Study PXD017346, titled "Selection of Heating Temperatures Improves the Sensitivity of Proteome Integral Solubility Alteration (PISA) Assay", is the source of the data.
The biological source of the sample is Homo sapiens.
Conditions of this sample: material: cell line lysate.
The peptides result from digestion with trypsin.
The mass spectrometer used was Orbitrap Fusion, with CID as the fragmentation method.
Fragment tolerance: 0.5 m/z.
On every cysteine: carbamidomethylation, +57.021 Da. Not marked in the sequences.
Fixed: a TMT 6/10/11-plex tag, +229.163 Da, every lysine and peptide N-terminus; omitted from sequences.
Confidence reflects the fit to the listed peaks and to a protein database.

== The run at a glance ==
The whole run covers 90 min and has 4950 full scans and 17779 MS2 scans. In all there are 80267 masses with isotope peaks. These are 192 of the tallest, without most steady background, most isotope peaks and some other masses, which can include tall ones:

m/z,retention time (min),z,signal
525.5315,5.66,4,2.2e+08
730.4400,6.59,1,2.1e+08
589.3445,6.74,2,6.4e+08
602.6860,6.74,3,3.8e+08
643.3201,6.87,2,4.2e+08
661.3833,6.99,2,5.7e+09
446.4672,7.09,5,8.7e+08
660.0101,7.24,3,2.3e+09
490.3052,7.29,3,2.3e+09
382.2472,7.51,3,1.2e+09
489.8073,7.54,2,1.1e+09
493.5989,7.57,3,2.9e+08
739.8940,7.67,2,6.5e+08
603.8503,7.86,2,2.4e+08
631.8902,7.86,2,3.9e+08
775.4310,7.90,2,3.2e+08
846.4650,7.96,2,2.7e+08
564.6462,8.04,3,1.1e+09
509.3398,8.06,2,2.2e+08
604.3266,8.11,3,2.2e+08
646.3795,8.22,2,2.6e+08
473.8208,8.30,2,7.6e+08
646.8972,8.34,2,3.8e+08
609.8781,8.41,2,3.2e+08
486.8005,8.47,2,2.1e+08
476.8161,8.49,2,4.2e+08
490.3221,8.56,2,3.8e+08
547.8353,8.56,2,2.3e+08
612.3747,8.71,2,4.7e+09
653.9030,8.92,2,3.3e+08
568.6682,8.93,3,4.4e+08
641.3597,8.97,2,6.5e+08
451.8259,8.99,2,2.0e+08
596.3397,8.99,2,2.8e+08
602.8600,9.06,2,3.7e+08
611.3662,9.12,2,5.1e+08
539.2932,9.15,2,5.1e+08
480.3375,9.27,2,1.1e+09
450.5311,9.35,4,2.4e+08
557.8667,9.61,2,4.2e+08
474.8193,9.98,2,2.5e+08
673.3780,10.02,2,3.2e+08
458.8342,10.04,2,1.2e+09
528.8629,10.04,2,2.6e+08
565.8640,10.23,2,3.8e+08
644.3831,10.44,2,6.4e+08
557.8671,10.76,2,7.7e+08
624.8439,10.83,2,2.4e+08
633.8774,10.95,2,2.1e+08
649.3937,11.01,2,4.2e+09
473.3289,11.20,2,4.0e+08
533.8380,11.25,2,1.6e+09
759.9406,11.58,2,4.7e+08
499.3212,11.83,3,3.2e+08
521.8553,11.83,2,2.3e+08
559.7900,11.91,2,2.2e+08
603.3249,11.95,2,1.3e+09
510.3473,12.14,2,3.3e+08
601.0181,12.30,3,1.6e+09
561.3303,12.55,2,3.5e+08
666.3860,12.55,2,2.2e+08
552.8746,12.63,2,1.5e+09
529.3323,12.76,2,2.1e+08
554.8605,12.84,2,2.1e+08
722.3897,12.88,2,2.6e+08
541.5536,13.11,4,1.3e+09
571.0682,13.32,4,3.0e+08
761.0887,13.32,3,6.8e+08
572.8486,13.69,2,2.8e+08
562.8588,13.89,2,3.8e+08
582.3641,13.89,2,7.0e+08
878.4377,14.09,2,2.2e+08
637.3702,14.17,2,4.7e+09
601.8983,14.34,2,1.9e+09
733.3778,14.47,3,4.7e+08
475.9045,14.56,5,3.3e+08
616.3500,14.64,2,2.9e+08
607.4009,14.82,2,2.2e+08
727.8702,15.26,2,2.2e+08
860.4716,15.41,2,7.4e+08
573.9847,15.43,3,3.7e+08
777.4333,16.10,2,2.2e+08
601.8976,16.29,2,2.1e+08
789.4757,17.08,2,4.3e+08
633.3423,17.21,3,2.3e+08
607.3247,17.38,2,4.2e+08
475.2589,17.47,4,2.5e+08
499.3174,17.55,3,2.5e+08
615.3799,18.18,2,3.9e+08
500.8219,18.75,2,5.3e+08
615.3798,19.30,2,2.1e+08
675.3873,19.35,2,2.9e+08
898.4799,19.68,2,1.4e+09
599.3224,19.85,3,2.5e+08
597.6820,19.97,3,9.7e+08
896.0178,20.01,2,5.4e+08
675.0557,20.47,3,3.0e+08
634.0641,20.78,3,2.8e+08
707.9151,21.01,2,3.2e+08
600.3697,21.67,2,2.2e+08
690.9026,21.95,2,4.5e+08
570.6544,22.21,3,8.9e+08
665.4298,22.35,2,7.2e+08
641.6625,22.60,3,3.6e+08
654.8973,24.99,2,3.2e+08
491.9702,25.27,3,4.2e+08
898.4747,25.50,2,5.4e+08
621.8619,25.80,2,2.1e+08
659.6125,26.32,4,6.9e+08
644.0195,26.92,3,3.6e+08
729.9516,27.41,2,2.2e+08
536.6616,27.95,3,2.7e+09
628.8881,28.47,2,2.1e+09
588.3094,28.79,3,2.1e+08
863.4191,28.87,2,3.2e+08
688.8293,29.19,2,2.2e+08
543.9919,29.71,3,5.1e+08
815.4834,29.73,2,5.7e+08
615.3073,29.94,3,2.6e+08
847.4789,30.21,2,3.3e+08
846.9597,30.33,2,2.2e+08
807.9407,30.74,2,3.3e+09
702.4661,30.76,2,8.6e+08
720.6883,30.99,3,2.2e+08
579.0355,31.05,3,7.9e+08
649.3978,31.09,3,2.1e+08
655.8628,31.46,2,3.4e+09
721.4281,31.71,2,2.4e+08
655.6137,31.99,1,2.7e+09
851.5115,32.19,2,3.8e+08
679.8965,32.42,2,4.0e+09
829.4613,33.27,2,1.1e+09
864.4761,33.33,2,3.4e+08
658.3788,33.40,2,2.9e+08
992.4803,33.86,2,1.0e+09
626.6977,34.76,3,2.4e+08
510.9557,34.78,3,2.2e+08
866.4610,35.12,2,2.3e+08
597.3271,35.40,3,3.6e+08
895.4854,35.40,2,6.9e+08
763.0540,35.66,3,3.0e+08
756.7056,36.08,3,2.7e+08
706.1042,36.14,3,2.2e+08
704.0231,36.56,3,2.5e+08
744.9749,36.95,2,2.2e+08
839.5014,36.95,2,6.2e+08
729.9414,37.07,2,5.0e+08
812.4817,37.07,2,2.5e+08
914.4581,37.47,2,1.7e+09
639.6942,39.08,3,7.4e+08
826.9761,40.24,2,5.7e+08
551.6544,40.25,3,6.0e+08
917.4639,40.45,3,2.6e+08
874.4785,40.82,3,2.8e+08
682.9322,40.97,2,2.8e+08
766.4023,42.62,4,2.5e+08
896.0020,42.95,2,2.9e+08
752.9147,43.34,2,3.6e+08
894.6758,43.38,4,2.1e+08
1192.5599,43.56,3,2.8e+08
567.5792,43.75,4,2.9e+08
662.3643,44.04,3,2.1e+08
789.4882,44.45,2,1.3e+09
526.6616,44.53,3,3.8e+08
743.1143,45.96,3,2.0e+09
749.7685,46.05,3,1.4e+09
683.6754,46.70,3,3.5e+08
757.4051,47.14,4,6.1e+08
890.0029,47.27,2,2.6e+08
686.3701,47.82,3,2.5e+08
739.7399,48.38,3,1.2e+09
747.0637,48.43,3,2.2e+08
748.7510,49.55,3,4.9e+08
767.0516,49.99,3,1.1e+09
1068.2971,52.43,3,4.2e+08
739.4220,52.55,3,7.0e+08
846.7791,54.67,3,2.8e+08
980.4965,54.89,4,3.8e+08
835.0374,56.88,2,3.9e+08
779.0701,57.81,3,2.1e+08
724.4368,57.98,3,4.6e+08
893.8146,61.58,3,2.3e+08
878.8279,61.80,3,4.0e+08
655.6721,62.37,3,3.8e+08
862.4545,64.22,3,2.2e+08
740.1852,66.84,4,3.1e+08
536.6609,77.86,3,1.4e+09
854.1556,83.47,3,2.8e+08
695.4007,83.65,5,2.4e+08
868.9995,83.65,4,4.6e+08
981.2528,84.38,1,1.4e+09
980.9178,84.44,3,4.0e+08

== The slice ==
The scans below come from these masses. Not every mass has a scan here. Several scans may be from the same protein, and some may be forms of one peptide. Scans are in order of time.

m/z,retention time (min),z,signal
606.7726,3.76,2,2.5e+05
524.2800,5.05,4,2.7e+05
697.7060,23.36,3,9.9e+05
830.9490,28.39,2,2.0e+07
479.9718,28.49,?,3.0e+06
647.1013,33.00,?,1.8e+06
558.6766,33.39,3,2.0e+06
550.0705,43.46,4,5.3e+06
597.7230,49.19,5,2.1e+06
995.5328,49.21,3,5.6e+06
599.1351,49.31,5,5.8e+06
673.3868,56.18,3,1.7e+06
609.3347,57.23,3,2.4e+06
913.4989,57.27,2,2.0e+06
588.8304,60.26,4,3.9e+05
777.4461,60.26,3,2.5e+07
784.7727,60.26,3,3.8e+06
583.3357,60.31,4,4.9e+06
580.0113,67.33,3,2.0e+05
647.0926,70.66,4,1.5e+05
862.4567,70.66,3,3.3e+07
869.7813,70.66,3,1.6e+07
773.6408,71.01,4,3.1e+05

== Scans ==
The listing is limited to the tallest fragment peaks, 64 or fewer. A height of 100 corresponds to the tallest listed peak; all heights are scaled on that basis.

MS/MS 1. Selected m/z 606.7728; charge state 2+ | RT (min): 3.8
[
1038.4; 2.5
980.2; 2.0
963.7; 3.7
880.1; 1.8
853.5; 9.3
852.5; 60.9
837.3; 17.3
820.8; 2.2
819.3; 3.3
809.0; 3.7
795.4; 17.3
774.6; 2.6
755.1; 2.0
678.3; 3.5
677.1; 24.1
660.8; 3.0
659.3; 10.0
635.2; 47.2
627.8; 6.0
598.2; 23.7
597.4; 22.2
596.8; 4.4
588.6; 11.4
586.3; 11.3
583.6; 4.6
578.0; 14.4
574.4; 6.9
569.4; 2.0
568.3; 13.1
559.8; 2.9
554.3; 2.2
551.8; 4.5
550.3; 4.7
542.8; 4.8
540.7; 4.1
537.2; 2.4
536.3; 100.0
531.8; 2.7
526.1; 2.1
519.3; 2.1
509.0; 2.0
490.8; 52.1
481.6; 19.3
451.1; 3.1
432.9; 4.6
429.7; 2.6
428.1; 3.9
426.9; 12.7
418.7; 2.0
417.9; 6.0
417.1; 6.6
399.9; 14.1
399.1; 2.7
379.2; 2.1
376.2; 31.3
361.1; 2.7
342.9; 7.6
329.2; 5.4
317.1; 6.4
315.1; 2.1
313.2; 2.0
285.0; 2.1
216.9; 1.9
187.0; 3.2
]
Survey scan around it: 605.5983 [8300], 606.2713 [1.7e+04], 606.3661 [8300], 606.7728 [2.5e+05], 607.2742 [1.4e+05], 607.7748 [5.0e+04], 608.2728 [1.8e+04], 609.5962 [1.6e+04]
Sequence: none found

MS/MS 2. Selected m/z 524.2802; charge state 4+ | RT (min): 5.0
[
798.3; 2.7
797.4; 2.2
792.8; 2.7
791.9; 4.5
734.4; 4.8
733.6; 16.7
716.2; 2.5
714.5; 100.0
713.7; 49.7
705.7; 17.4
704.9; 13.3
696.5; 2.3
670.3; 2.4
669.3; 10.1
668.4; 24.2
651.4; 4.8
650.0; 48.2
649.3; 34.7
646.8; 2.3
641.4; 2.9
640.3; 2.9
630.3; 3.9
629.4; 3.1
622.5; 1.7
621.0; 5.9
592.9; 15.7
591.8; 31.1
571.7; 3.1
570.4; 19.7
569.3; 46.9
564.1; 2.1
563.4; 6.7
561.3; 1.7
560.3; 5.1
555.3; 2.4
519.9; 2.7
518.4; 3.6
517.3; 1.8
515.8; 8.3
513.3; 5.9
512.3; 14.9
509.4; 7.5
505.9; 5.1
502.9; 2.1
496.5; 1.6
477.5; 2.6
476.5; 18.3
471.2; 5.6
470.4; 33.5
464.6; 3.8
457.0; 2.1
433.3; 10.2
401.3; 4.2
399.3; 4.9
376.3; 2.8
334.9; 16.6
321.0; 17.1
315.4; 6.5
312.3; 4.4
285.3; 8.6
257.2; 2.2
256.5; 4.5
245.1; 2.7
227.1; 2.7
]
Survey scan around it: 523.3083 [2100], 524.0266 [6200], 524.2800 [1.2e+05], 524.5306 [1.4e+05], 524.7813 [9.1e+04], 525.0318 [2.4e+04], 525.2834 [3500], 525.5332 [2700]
Sequence: GPQGVEDGDRPQPS[-18.0106]SK 45% or GPQGVEDGDRPQPSS[-18.0106]K 45%
From: Corrinoid adenosyltransferase MMAB (MMAB, Q96EY8)
Peaks accounted for (best match):
376.3	y1
629.4	y4
563.4	y8(2+)
591.8	y9(2+)
649.3	y10(2+)
433.3	y10(3+)
713.7	y11(2+)
791.9	y13(2+)
512.3	b3
569.3	b4
285.3	b4(2+)
668.4	b5
334.9	b5(2+)
797.4	b6
733.6	b12(2+)
704.9	y11-H2O(2+)
476.5	b8-H2O(2+) or y11(3+)
513.3	b3 13C
570.4	b4 13C

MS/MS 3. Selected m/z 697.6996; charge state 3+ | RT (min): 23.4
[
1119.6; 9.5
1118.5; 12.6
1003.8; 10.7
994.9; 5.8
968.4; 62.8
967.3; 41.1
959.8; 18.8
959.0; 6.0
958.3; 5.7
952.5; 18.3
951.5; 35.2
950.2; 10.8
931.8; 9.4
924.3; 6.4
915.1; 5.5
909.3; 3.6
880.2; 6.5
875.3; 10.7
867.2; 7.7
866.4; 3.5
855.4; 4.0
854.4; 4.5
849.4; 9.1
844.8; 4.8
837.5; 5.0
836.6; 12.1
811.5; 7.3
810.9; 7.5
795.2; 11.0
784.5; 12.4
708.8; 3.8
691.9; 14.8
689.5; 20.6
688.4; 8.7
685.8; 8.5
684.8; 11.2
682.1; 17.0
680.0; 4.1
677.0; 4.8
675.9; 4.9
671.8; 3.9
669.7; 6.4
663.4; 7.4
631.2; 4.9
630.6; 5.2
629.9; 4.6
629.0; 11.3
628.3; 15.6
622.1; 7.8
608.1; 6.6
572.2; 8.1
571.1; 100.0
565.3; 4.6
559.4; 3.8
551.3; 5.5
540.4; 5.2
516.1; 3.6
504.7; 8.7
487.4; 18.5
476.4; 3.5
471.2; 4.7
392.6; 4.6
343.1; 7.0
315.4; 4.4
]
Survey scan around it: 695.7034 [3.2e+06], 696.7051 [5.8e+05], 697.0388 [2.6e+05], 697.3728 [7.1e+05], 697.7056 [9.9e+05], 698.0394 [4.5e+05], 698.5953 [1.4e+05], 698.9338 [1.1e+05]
Sequence: LQHVEDGVLSMQVASAR with a sodium ion in place of a proton (+21.982 Da) (unlocalised) 90%
From: Cytoskeleton-associated protein 4 (CKAP4, Q07065)
Peaks accounted for:
631.2	y6
849.4	y8
1118.5	y11
628.3	y12(2+)
810.9	y15(2+)
875.3	y16(2+)
343.1	b1
471.2	b2
836.6	b5
487.4	b6(2+)
565.3	b8(2+)
622.1	b9(2+)
795.2	b12(2+)
880.2	b14(2+)
959.0	b16(2+)
689.5	b4-H2O
950.2	b16-H2O(2+)
691.9	precursor-H2O(3+)
837.5	b5 13C
1119.6	y11 13C

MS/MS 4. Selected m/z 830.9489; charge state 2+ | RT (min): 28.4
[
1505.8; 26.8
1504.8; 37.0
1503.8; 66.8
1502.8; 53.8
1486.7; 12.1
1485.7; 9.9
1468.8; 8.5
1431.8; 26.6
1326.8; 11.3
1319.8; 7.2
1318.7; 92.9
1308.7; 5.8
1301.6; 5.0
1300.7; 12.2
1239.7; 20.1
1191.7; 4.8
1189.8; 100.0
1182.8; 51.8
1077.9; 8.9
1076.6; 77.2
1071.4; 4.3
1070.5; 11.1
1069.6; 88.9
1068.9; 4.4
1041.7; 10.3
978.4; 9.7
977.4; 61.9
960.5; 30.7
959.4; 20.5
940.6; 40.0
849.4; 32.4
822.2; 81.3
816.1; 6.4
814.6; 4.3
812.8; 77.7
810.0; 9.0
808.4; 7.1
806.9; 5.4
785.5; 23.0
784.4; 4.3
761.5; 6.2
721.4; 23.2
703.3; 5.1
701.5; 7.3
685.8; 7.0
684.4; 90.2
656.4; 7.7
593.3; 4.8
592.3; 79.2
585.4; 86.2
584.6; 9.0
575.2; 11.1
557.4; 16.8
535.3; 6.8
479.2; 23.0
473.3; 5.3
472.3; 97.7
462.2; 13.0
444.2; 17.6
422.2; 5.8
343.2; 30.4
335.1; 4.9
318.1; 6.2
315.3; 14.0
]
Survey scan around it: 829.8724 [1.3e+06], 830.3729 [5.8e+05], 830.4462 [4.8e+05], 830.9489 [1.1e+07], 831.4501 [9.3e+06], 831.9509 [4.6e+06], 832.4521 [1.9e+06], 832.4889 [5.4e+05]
Sequence: LELVQQELGSCR 99%
From: AN1-type zinc finger protein 3 (ZFAND3, Q9H8U3)
Peaks accounted for:
335.1	y2
422.2	y3
479.2	y4
592.3	y5
721.4	y6
849.4	y7
977.4	y8
1076.6	y9
1189.8	y10
1318.7	y11
343.2	b1
472.3	b2
585.4	b3
684.4	b4
940.6	b6
1069.6	b7
1182.8	b8
1239.7	b9
1326.8	b10
1486.7	b11
318.1	y2-NH3
462.2	y4-NH3
703.3	y6-H2O
959.4	y8-H2O
960.5	y8-NH3
1300.7	y11-H2O
1308.7	b10-H2O
1468.8	b11-H2O
315.3	a1
444.2	a2
557.4	a3
656.4	a4
822.2	precursor-H2O(2+)
473.3	b2 13C
593.3	y5 13C
978.4	y8 13C
1070.5	b7 13C
1319.8	y11 13C

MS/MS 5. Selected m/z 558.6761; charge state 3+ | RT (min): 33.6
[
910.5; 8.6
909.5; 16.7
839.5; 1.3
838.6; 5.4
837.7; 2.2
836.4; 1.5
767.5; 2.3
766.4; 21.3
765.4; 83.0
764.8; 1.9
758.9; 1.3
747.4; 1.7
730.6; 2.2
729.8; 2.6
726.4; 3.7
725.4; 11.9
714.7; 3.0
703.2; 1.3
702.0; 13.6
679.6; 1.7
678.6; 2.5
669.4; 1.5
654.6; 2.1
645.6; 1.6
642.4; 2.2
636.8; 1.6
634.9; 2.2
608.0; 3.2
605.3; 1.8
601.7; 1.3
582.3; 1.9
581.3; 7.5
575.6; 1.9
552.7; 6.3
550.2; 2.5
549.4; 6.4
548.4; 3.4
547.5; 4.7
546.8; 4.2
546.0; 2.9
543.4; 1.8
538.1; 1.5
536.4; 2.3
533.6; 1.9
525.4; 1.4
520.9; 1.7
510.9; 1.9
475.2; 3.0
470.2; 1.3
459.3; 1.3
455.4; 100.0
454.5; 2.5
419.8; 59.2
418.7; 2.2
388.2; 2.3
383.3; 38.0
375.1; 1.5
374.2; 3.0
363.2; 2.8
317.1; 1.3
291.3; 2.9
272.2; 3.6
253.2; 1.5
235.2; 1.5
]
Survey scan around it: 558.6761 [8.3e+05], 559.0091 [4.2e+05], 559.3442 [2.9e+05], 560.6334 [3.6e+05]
Sequence: VEPVALAPSPVIPR 90%
From: Transcription initiation factor TFIID subunit 3 (TAF3, Q5VWG9)
Peaks accounted for:
272.2	y2
581.3	y5
765.4	y7
383.3	y7(2+)
418.7	y8(2+)
475.2	y9(2+)
725.4	b5
838.6	b6
419.8	b6(2+)
909.5	b7
455.4	b7(2+)
547.5	b9(2+)
702.0	b12(2+)
582.3	y5 13C
726.4	b5 13C
766.4	y7 13C
839.5	b6 13C
910.5	b7 13C

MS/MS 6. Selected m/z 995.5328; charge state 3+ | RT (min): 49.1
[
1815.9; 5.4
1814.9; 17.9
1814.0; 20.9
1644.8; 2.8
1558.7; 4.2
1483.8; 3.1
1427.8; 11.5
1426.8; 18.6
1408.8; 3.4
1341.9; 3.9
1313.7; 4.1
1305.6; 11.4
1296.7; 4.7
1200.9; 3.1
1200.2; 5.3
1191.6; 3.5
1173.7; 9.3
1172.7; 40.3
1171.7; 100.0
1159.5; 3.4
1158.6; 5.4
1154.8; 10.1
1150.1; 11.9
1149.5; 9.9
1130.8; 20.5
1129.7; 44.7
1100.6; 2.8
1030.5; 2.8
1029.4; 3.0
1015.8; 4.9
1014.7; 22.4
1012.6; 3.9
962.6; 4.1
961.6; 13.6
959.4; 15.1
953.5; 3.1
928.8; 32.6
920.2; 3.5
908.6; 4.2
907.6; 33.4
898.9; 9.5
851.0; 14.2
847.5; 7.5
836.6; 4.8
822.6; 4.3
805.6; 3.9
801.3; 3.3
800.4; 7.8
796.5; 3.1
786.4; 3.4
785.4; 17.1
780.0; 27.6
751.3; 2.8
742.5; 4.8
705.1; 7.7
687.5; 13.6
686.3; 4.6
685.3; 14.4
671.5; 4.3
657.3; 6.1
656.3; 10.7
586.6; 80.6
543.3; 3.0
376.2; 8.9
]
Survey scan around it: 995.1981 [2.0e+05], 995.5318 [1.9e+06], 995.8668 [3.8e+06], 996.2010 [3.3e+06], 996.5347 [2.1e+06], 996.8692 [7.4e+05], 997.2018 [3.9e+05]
Sequence: LEAIETQDPSLGCGLPLNCTPIK 99%
From: Histone chaperone ASF1B (ASF1B, Q9NVP2)
Peaks accounted for:
376.2	y1
687.5	y4
847.5	y5
961.6	y6
1171.7	y8
1341.9	y10
671.5	y10(2+)
751.3	y11(2+)
1558.7	y12
780.0	y12(2+)
836.6	y13(2+)
928.8	y15(2+)
1100.6	y18(2+)
543.3	b3
785.4	b5
1014.7	b7
1129.7	b8
1313.7	b10
1426.8	b11
1483.8	b12
822.6	b13(2+)
851.0	b14(2+)
1814.0	b15
907.6	b15(2+)
1012.6	b17(2+)
1149.5	b19(2+)
1200.2	b20(2+)
1305.6	b22(2+)
1154.8	y8-NH3
1408.8	b11-H2O
705.1	b11-H2O(2+)
586.6	y3 or y8(2+)
786.4	b5 13C
962.6	y6 13C
1015.8	b7 13C
1130.8	b8 13C
1172.7	y8 13C
1427.8	b11 13C
1814.9	b15 13C

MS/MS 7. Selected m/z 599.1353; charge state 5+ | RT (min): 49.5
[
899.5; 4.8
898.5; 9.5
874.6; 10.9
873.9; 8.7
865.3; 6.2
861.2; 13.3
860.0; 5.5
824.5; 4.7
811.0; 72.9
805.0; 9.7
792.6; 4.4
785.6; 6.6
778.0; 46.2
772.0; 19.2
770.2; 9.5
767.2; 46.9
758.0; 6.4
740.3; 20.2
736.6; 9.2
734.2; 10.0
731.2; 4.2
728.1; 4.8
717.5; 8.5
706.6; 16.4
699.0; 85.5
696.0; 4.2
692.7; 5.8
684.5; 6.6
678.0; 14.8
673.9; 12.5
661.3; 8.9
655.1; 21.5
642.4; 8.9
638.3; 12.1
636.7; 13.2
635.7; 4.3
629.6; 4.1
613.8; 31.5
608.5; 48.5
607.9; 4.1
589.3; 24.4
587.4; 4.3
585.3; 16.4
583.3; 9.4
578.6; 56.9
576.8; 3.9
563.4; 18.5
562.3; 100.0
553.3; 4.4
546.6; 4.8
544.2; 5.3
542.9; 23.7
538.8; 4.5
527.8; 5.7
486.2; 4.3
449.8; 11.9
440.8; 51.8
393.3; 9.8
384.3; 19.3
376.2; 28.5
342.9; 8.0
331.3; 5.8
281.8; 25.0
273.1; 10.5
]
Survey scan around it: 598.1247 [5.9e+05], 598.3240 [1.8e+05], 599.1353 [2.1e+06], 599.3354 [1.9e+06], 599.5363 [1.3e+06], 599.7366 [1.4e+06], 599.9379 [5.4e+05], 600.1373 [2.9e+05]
Sequence: AGQVVTIWAAGAGATHSPPTDLVWK 99%
From: Prelamin-A/C (LMNA, P02545)
Peaks accounted for:
376.2	y1
562.3	y2
281.8	y2(2+)
661.3	y3
331.3	y3(2+)
699.0	y18(3+)
736.6	y19(3+)
770.2	y20(3+)
486.2	b3
585.3	b4
684.5	b5
785.6	b6
898.5	b7
578.6	b9(2+)
678.0	b12(2+)
706.6	b13(2+)
792.6	b15(2+)
861.2	b16(2+)
273.1	a1
563.4	y2 13C
899.5	b7 13C

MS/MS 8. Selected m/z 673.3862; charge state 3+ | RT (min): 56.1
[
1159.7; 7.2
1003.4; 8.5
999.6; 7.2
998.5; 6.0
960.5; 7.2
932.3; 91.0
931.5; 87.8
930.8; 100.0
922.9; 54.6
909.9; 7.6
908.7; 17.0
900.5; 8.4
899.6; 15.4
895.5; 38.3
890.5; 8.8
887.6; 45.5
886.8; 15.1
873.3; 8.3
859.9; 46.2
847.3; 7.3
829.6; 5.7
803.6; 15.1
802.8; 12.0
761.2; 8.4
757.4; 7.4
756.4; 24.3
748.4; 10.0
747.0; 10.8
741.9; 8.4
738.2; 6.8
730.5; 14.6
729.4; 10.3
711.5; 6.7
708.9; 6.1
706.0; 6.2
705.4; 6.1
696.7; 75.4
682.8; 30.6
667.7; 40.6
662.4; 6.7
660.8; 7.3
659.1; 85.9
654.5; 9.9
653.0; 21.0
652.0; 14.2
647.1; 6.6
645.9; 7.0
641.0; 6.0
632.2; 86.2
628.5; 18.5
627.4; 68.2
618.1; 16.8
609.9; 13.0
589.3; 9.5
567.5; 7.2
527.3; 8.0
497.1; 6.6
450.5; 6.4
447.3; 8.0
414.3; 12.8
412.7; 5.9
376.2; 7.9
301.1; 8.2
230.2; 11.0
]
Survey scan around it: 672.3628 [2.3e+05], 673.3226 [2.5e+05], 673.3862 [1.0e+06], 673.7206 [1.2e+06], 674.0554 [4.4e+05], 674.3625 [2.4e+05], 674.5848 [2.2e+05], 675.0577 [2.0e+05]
Sequence: AILTTIGVLEEPLGNAR + a sodium ion in place of a proton (+21.982 Da) (site open) 90%
From: Serine/threonine-protein phosphatase 6 regulatory subunit 2 (PPP6R2, O75170)
Peaks accounted for:
627.4	y6
756.4	y7
589.3	y11(2+)
802.8	y15(2+)
859.9	y16(2+)
301.1	b1
414.3	b2
527.3	b3
729.4	b5
899.6	b7
632.2	b10(2+)
696.7	b11(2+)
922.9	b16(2+)
890.5	y8-NH3
1159.7	y11-NH3
711.5	b5-H2O
667.7	precursor-H2O(3+)
757.4	y7 13C
900.5	b7 13C

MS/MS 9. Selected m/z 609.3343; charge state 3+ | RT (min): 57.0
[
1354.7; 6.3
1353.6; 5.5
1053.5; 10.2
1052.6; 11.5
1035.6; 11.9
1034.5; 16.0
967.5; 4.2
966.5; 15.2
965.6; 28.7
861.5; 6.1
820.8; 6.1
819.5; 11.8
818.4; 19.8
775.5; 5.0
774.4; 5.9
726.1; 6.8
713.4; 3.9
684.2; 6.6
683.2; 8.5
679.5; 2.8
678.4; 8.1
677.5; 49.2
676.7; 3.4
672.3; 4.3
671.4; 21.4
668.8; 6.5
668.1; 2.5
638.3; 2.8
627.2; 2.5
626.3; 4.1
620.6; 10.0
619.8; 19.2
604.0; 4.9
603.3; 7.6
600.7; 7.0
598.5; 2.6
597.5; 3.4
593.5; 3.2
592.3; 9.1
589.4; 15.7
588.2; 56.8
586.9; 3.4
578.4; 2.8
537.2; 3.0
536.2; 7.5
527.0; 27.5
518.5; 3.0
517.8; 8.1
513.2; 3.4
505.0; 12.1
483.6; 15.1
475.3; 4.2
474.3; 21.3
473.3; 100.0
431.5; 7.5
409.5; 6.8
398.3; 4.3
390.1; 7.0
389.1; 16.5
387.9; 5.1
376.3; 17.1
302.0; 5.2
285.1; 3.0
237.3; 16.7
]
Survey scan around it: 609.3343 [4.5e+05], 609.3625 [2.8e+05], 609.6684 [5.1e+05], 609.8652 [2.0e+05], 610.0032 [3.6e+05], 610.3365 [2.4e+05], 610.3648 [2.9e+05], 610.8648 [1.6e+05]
Sequence: DLNVFFSWDPK 99%
From: N-alpha-acetyltransferase 25, NatB auxiliary subunit (NAA25, Q14CX7)
Peaks accounted for:
376.3	y1
473.3	y2
237.3	y2(2+)
588.2	y3
774.4	y4
861.5	y5
431.5	y5(2+)
505.0	y6(2+)
578.4	y7(2+)
671.4	b4
818.4	b5
965.6	b6
483.6	b6(2+)
1052.6	b7
527.0	b7(2+)
619.8	b8(2+)
1353.6	b9
677.5	b9(2+)
1034.5	b7-H2O
517.8	b7-H2O(2+)
474.3	y2 13C
589.4	y3 13C
672.3	b4 13C
819.5	b5 13C
966.5	b6 13C
1035.6	b7-H2O 13C

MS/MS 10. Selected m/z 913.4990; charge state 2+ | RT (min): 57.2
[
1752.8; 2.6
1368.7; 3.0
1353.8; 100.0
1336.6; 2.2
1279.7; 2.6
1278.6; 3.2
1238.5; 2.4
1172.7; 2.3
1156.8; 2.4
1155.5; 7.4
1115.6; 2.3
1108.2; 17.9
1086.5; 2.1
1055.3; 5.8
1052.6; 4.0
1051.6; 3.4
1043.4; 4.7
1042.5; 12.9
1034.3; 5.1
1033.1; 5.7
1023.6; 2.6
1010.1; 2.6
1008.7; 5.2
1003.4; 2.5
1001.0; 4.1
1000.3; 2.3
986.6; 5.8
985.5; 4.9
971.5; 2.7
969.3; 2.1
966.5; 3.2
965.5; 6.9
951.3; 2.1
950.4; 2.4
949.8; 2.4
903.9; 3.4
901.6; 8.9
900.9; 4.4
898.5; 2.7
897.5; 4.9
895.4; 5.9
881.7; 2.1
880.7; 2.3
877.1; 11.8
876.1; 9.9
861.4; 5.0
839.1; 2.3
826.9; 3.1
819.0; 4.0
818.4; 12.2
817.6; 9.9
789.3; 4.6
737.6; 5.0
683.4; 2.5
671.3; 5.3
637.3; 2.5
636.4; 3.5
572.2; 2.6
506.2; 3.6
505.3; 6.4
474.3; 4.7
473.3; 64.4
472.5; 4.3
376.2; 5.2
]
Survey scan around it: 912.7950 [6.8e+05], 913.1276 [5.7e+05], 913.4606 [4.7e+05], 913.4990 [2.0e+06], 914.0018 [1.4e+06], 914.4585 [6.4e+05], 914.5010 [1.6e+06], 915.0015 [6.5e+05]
Same neutral mass as scan 9, in a different charge state and at about the same time. The peaks in common include scan 9's b4, b5, b6, b7, b9, y1, y2 and y5.
Sequence: DLNVFFSWDPK 99%
From: N-alpha-acetyltransferase 25, NatB auxiliary subunit (NAA25, Q14CX7)
Peaks accounted for:
376.2	y1
473.3	y2
861.4	y5
1155.5	y7
1368.7	y9
572.2	b3
671.3	b4
818.4	b5
965.5	b6
1052.6	b7
1238.5	b8
1353.8	b9
1336.6	b9-NH3
474.3	y2 13C
966.5	b6 13C

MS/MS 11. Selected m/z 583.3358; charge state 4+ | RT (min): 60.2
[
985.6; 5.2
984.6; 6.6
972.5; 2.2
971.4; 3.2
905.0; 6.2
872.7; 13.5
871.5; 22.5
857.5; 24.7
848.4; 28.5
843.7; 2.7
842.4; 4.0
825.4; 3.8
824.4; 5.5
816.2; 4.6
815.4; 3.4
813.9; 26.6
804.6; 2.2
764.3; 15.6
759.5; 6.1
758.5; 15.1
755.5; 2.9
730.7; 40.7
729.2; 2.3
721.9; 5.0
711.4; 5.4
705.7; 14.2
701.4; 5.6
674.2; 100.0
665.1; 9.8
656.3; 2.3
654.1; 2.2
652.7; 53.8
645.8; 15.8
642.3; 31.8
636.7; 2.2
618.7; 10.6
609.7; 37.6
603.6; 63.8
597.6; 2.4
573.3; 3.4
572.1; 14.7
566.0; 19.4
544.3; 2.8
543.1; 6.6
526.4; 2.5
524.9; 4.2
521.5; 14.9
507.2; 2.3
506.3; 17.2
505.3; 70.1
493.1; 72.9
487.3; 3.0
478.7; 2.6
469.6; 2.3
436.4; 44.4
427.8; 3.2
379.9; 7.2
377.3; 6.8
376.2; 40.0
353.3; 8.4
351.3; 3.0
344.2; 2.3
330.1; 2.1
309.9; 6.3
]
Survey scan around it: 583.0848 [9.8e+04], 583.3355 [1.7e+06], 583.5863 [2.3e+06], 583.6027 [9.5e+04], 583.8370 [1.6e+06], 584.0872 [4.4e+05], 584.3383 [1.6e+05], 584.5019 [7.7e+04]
Sequence: TELQGLIGQLDEVSLEK 99%
From: BAG family molecular chaperone regulator 5 (BAG5, Q9UL15)
Peaks accounted for:
376.2	y1
505.3	y2
353.3	y4(2+)
645.8	y9(2+)
674.2	y10(2+)
730.7	y11(2+)
573.3	b3
701.4	b4
758.5	b5
871.5	b6
436.4	b6(2+)
984.6	b7
521.5	b8(2+)
642.3	b10(2+)
764.3	b12(2+)
813.9	b13(2+)
487.3	y2-H2O
848.4	b14-H2O(2+) or b14-NH3(2+)
377.3	y1 13C
506.3	y2 13C
759.5	b5 13C
985.6	b7 13C

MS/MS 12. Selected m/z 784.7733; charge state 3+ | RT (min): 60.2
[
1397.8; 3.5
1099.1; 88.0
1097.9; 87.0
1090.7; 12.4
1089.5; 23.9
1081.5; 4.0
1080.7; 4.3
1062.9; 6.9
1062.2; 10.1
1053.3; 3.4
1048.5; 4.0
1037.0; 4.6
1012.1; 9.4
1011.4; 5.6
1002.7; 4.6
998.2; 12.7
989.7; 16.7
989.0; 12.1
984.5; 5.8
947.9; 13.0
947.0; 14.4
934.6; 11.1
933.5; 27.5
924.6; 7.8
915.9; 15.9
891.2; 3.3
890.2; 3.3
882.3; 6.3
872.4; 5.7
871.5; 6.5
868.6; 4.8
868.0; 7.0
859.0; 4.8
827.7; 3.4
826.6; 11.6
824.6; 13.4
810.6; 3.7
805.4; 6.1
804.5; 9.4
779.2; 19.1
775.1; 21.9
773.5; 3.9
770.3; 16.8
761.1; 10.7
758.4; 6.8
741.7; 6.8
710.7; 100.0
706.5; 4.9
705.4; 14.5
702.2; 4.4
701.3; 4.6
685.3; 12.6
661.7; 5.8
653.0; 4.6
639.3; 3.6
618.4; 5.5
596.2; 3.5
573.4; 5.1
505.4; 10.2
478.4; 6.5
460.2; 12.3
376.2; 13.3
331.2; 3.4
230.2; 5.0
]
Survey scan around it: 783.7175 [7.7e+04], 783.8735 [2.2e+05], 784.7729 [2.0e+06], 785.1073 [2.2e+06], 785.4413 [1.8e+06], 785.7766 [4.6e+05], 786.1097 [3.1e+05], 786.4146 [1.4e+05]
Compared with scan 11, the neutral mass is about 21.98 Da heavier. Recurring here: scan 11's b3, b5, b6, b7, y1 and y2. Moved by the same mass, divided by the ion's charge: scan 11's b12(2+) to 775.1, b13(2+) to 824.6, y10(2+) to 685.3.
Sequence: TELQGLIGQLDEVSLEK with a sodium ion in place of a proton (+21.982 Da); the site is not settled 90%
From: BAG family molecular chaperone regulator 5 (BAG5, Q9UL15)
Peaks accounted for:
376.2	y1
505.4	y2
618.4	y3
705.4	y4
804.5	y5
933.5	y6
685.3	y10(2+)
826.6	y13(2+)
947.0	y15(2+)
331.2	b1
460.2	b2
573.4	b3
758.4	b5
871.5	b6
984.5	b7
710.7	b11(2+)
775.1	b12(2+)
824.6	b13(2+)
868.0	b14(2+)
924.6	b15(2+)
989.0	b16(2+)
859.0	b14-H2O(2+)
779.2	precursor-H2O(3+)
706.5	y4 13C
805.4	y5 13C
934.6	y6 13C

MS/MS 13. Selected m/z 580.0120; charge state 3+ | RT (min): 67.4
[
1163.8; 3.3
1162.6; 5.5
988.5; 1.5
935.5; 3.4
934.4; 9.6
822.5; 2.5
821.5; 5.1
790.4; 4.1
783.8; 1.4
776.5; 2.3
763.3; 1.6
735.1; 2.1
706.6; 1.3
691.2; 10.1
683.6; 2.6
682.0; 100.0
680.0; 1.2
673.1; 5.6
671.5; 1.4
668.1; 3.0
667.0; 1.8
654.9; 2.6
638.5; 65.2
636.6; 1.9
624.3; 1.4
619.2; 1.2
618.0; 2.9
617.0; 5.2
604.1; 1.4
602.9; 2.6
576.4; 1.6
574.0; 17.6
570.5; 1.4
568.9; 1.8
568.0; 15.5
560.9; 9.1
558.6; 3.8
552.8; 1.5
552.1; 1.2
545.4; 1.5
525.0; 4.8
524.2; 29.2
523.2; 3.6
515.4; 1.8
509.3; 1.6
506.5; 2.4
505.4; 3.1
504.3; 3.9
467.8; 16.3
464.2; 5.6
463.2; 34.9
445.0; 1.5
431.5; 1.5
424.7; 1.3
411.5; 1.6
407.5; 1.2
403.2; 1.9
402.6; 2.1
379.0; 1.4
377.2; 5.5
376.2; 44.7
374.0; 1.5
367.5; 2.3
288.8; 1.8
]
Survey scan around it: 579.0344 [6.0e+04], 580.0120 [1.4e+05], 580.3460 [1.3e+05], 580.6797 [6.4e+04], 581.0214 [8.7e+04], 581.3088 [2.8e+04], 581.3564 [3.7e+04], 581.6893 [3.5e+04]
Sequence: YWELLIDLSK 99%
From: Anaphase-promoting complex subunit 1 (ANAPC1, Q9H1A4)
Peaks accounted for:
376.2	y1
463.2	y2
691.2	y4
402.6	y5(2+)
821.5	b4
934.4	b5
467.8	b5(2+)
524.2	b6(2+)
1162.6	b7
638.5	b8(2+)
682.0	b9(2+)
574.0	precursor-H2O(3+)
377.2	y1 13C
464.2	y2 13C
822.5	b4 13C
935.5	b5 13C
1163.8	b7 13C

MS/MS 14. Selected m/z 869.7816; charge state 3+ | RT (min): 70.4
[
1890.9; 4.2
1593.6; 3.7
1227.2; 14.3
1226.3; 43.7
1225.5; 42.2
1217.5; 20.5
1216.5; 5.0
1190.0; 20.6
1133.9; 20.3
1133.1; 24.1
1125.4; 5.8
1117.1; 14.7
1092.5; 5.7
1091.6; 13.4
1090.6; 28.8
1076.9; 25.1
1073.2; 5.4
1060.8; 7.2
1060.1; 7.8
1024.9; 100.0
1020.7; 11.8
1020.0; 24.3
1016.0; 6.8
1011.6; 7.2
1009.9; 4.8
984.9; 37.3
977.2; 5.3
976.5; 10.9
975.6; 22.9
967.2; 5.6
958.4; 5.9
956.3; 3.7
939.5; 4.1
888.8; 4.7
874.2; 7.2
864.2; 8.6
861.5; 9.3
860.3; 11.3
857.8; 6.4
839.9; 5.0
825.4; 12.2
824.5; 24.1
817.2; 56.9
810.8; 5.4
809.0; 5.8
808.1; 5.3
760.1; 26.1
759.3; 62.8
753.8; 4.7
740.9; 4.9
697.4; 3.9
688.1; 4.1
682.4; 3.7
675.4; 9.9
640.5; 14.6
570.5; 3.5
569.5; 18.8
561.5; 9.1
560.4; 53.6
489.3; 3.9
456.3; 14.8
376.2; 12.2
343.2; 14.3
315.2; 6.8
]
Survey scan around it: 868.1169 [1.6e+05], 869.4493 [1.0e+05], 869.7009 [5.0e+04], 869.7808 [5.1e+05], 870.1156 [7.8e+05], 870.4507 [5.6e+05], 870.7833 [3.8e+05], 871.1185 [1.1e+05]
Sequence: no reliable match

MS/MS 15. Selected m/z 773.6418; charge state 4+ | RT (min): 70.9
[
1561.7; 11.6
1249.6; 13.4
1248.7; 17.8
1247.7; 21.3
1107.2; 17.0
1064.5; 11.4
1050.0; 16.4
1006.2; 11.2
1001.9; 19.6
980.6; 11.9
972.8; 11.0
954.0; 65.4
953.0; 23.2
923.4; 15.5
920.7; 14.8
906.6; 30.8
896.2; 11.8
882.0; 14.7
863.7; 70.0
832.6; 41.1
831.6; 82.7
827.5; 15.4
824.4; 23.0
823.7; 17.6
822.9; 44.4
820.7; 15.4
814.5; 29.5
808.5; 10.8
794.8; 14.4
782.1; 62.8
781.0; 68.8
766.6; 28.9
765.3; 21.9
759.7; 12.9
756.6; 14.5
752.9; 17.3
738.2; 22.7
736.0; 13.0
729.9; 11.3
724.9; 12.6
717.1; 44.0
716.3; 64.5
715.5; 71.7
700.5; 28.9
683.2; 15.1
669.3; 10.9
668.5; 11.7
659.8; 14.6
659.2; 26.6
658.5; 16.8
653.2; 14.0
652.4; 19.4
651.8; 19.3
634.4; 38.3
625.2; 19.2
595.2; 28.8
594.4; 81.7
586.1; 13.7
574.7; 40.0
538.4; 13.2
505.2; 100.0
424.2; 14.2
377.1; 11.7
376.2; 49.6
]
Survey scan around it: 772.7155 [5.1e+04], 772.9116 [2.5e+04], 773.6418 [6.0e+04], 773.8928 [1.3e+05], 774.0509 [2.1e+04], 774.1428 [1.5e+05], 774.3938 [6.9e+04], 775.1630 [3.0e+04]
Sequence: QQCMEELVSLITQDPPLDMEEK 99%
From: Serine/threonine-protein phosphatase 6 regulatory subunit 2 (PPP6R2, O75170)
Peaks accounted for:
376.2	y1
505.2	y2
634.4	y3
765.3	y4
594.4	y8(2+)
651.8	y9(2+)
766.6	y11(2+)
822.9	y12(2+)
923.4	y14(2+)
972.8	y15(2+)
574.7	b7(2+)
1247.7	b8
781.0	b11(2+)
831.6	b12(2+)
953.0	b14(2+)
1001.9	b15(2+)
1050.0	b16(2+)
377.1	y1 13C
1248.7	b8 13C

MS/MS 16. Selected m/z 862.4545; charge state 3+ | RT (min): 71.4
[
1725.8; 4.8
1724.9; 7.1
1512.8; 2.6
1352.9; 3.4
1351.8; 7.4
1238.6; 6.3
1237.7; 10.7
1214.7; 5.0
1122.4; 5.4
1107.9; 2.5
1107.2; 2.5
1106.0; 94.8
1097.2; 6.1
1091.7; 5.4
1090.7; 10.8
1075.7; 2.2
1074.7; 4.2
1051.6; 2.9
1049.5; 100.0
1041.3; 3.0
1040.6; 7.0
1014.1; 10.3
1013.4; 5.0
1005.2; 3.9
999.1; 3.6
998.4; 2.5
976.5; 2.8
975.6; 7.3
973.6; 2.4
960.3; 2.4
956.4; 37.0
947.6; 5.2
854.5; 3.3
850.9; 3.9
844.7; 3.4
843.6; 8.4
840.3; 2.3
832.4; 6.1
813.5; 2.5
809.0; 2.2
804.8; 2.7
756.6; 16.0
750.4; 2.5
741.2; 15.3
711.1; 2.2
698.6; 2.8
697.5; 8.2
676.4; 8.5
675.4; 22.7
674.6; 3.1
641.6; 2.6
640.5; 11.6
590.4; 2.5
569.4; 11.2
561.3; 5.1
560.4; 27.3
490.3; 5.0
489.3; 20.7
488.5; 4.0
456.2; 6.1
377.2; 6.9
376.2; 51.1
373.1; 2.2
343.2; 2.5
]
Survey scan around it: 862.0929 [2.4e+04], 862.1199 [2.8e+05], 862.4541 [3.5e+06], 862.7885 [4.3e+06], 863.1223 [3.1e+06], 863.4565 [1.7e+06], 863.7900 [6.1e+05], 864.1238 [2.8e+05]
Sequence: LLLAGYDDFNCNVWDALK 99%
From: Guanine nucleotide-binding protein G(I)/G(S)/G(T) subunit beta-1 (GNB1, P62873)
Peaks accounted for:
376.2	y1
489.3	y2
560.4	y3
675.4	y4
1074.7	y7
973.6	y14(2+)
343.2	b1
456.2	b2
569.4	b3
640.5	b4
697.5	b5
975.6	b7
1090.7	b8
1237.7	b9
1351.8	b10
756.6	b11(2+)
813.5	b12(2+)
1724.9	b13
956.4	b14(2+)
1013.4	b15(2+)
1049.5	b16(2+)
1106.0	b17(2+)
843.6	y5-H2O
377.2	y1 13C
490.3	y2 13C
561.3	y3 13C
641.6	b4 13C
698.6	b5 13C
844.7	y5-H2O 13C
976.5	b7 13C
1075.7	y7 13C
1091.7	b8 13C
1238.6	b9 13C
1352.9	b10 13C

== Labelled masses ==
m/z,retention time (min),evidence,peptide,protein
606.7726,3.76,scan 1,no label,-
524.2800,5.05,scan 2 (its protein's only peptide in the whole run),GPQGVEDGDRPQPS[-18.0106]SK (site uncertain),MMAB (rests on one peptide)
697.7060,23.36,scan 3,"LQHVEDGVLSMQVASAR, carrying a sodium ion in place of a proton (+21.982 Da) at an undetermined site",CKAP4
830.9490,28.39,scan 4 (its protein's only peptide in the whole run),LELVQQELGSCR,ZFAND3 (rests on one peptide)
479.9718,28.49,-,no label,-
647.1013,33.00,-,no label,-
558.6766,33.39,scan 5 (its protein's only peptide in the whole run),VEPVALAPSPVIPR,TAF3 (rests on one peptide)
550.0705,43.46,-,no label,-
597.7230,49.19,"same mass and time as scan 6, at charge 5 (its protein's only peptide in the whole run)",LEAIETQDPSLGCGLPLNCTPIK,ASF1B (rests on one peptide)
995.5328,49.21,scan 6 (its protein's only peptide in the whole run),LEAIETQDPSLGCGLPLNCTPIK,ASF1B (rests on one peptide)
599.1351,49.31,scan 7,AGQVVTIWAAGAGATHSPPTDLVWK,LMNA
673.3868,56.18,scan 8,"AILTTIGVLEEPLGNAR, carrying a sodium ion in place of a proton (+21.982 Da) at an undetermined site",PPP6R2
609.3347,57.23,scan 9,DLNVFFSWDPK,NAA25
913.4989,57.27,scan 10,DLNVFFSWDPK,NAA25
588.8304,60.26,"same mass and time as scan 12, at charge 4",TELQGLIGQLDEVSLEK + a sodium ion in place of a proton (+21.982 Da) (site open),BAG5
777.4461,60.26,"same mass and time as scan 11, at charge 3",TELQGLIGQLDEVSLEK,BAG5
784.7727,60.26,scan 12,"TELQGLIGQLDEVSLEK and a sodium ion in place of a proton (+21.982 Da), position not fixed by the fragments",BAG5
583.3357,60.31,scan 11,TELQGLIGQLDEVSLEK,BAG5
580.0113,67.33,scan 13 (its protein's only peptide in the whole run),YWELLIDLSK,ANAPC1 (rests on one peptide)
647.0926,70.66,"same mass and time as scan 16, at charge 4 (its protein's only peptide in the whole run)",LLLAGYDDFNCNVWDALK,GNB1 (rests on one peptide)
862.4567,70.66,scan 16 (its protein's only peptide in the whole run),LLLAGYDDFNCNVWDALK,GNB1 (rests on one peptide)
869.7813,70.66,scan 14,no label,-
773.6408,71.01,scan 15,QQCMEELVSLITQDPPLDMEEK,PPP6R2

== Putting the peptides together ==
- Scans 8 and 15: 2 peptides of Serine/threonine-protein phosphatase 6 regulatory subunit 2 (PPP6R2, O75170). These scans cover residues 51-72 and 327-343 of its 966 residues.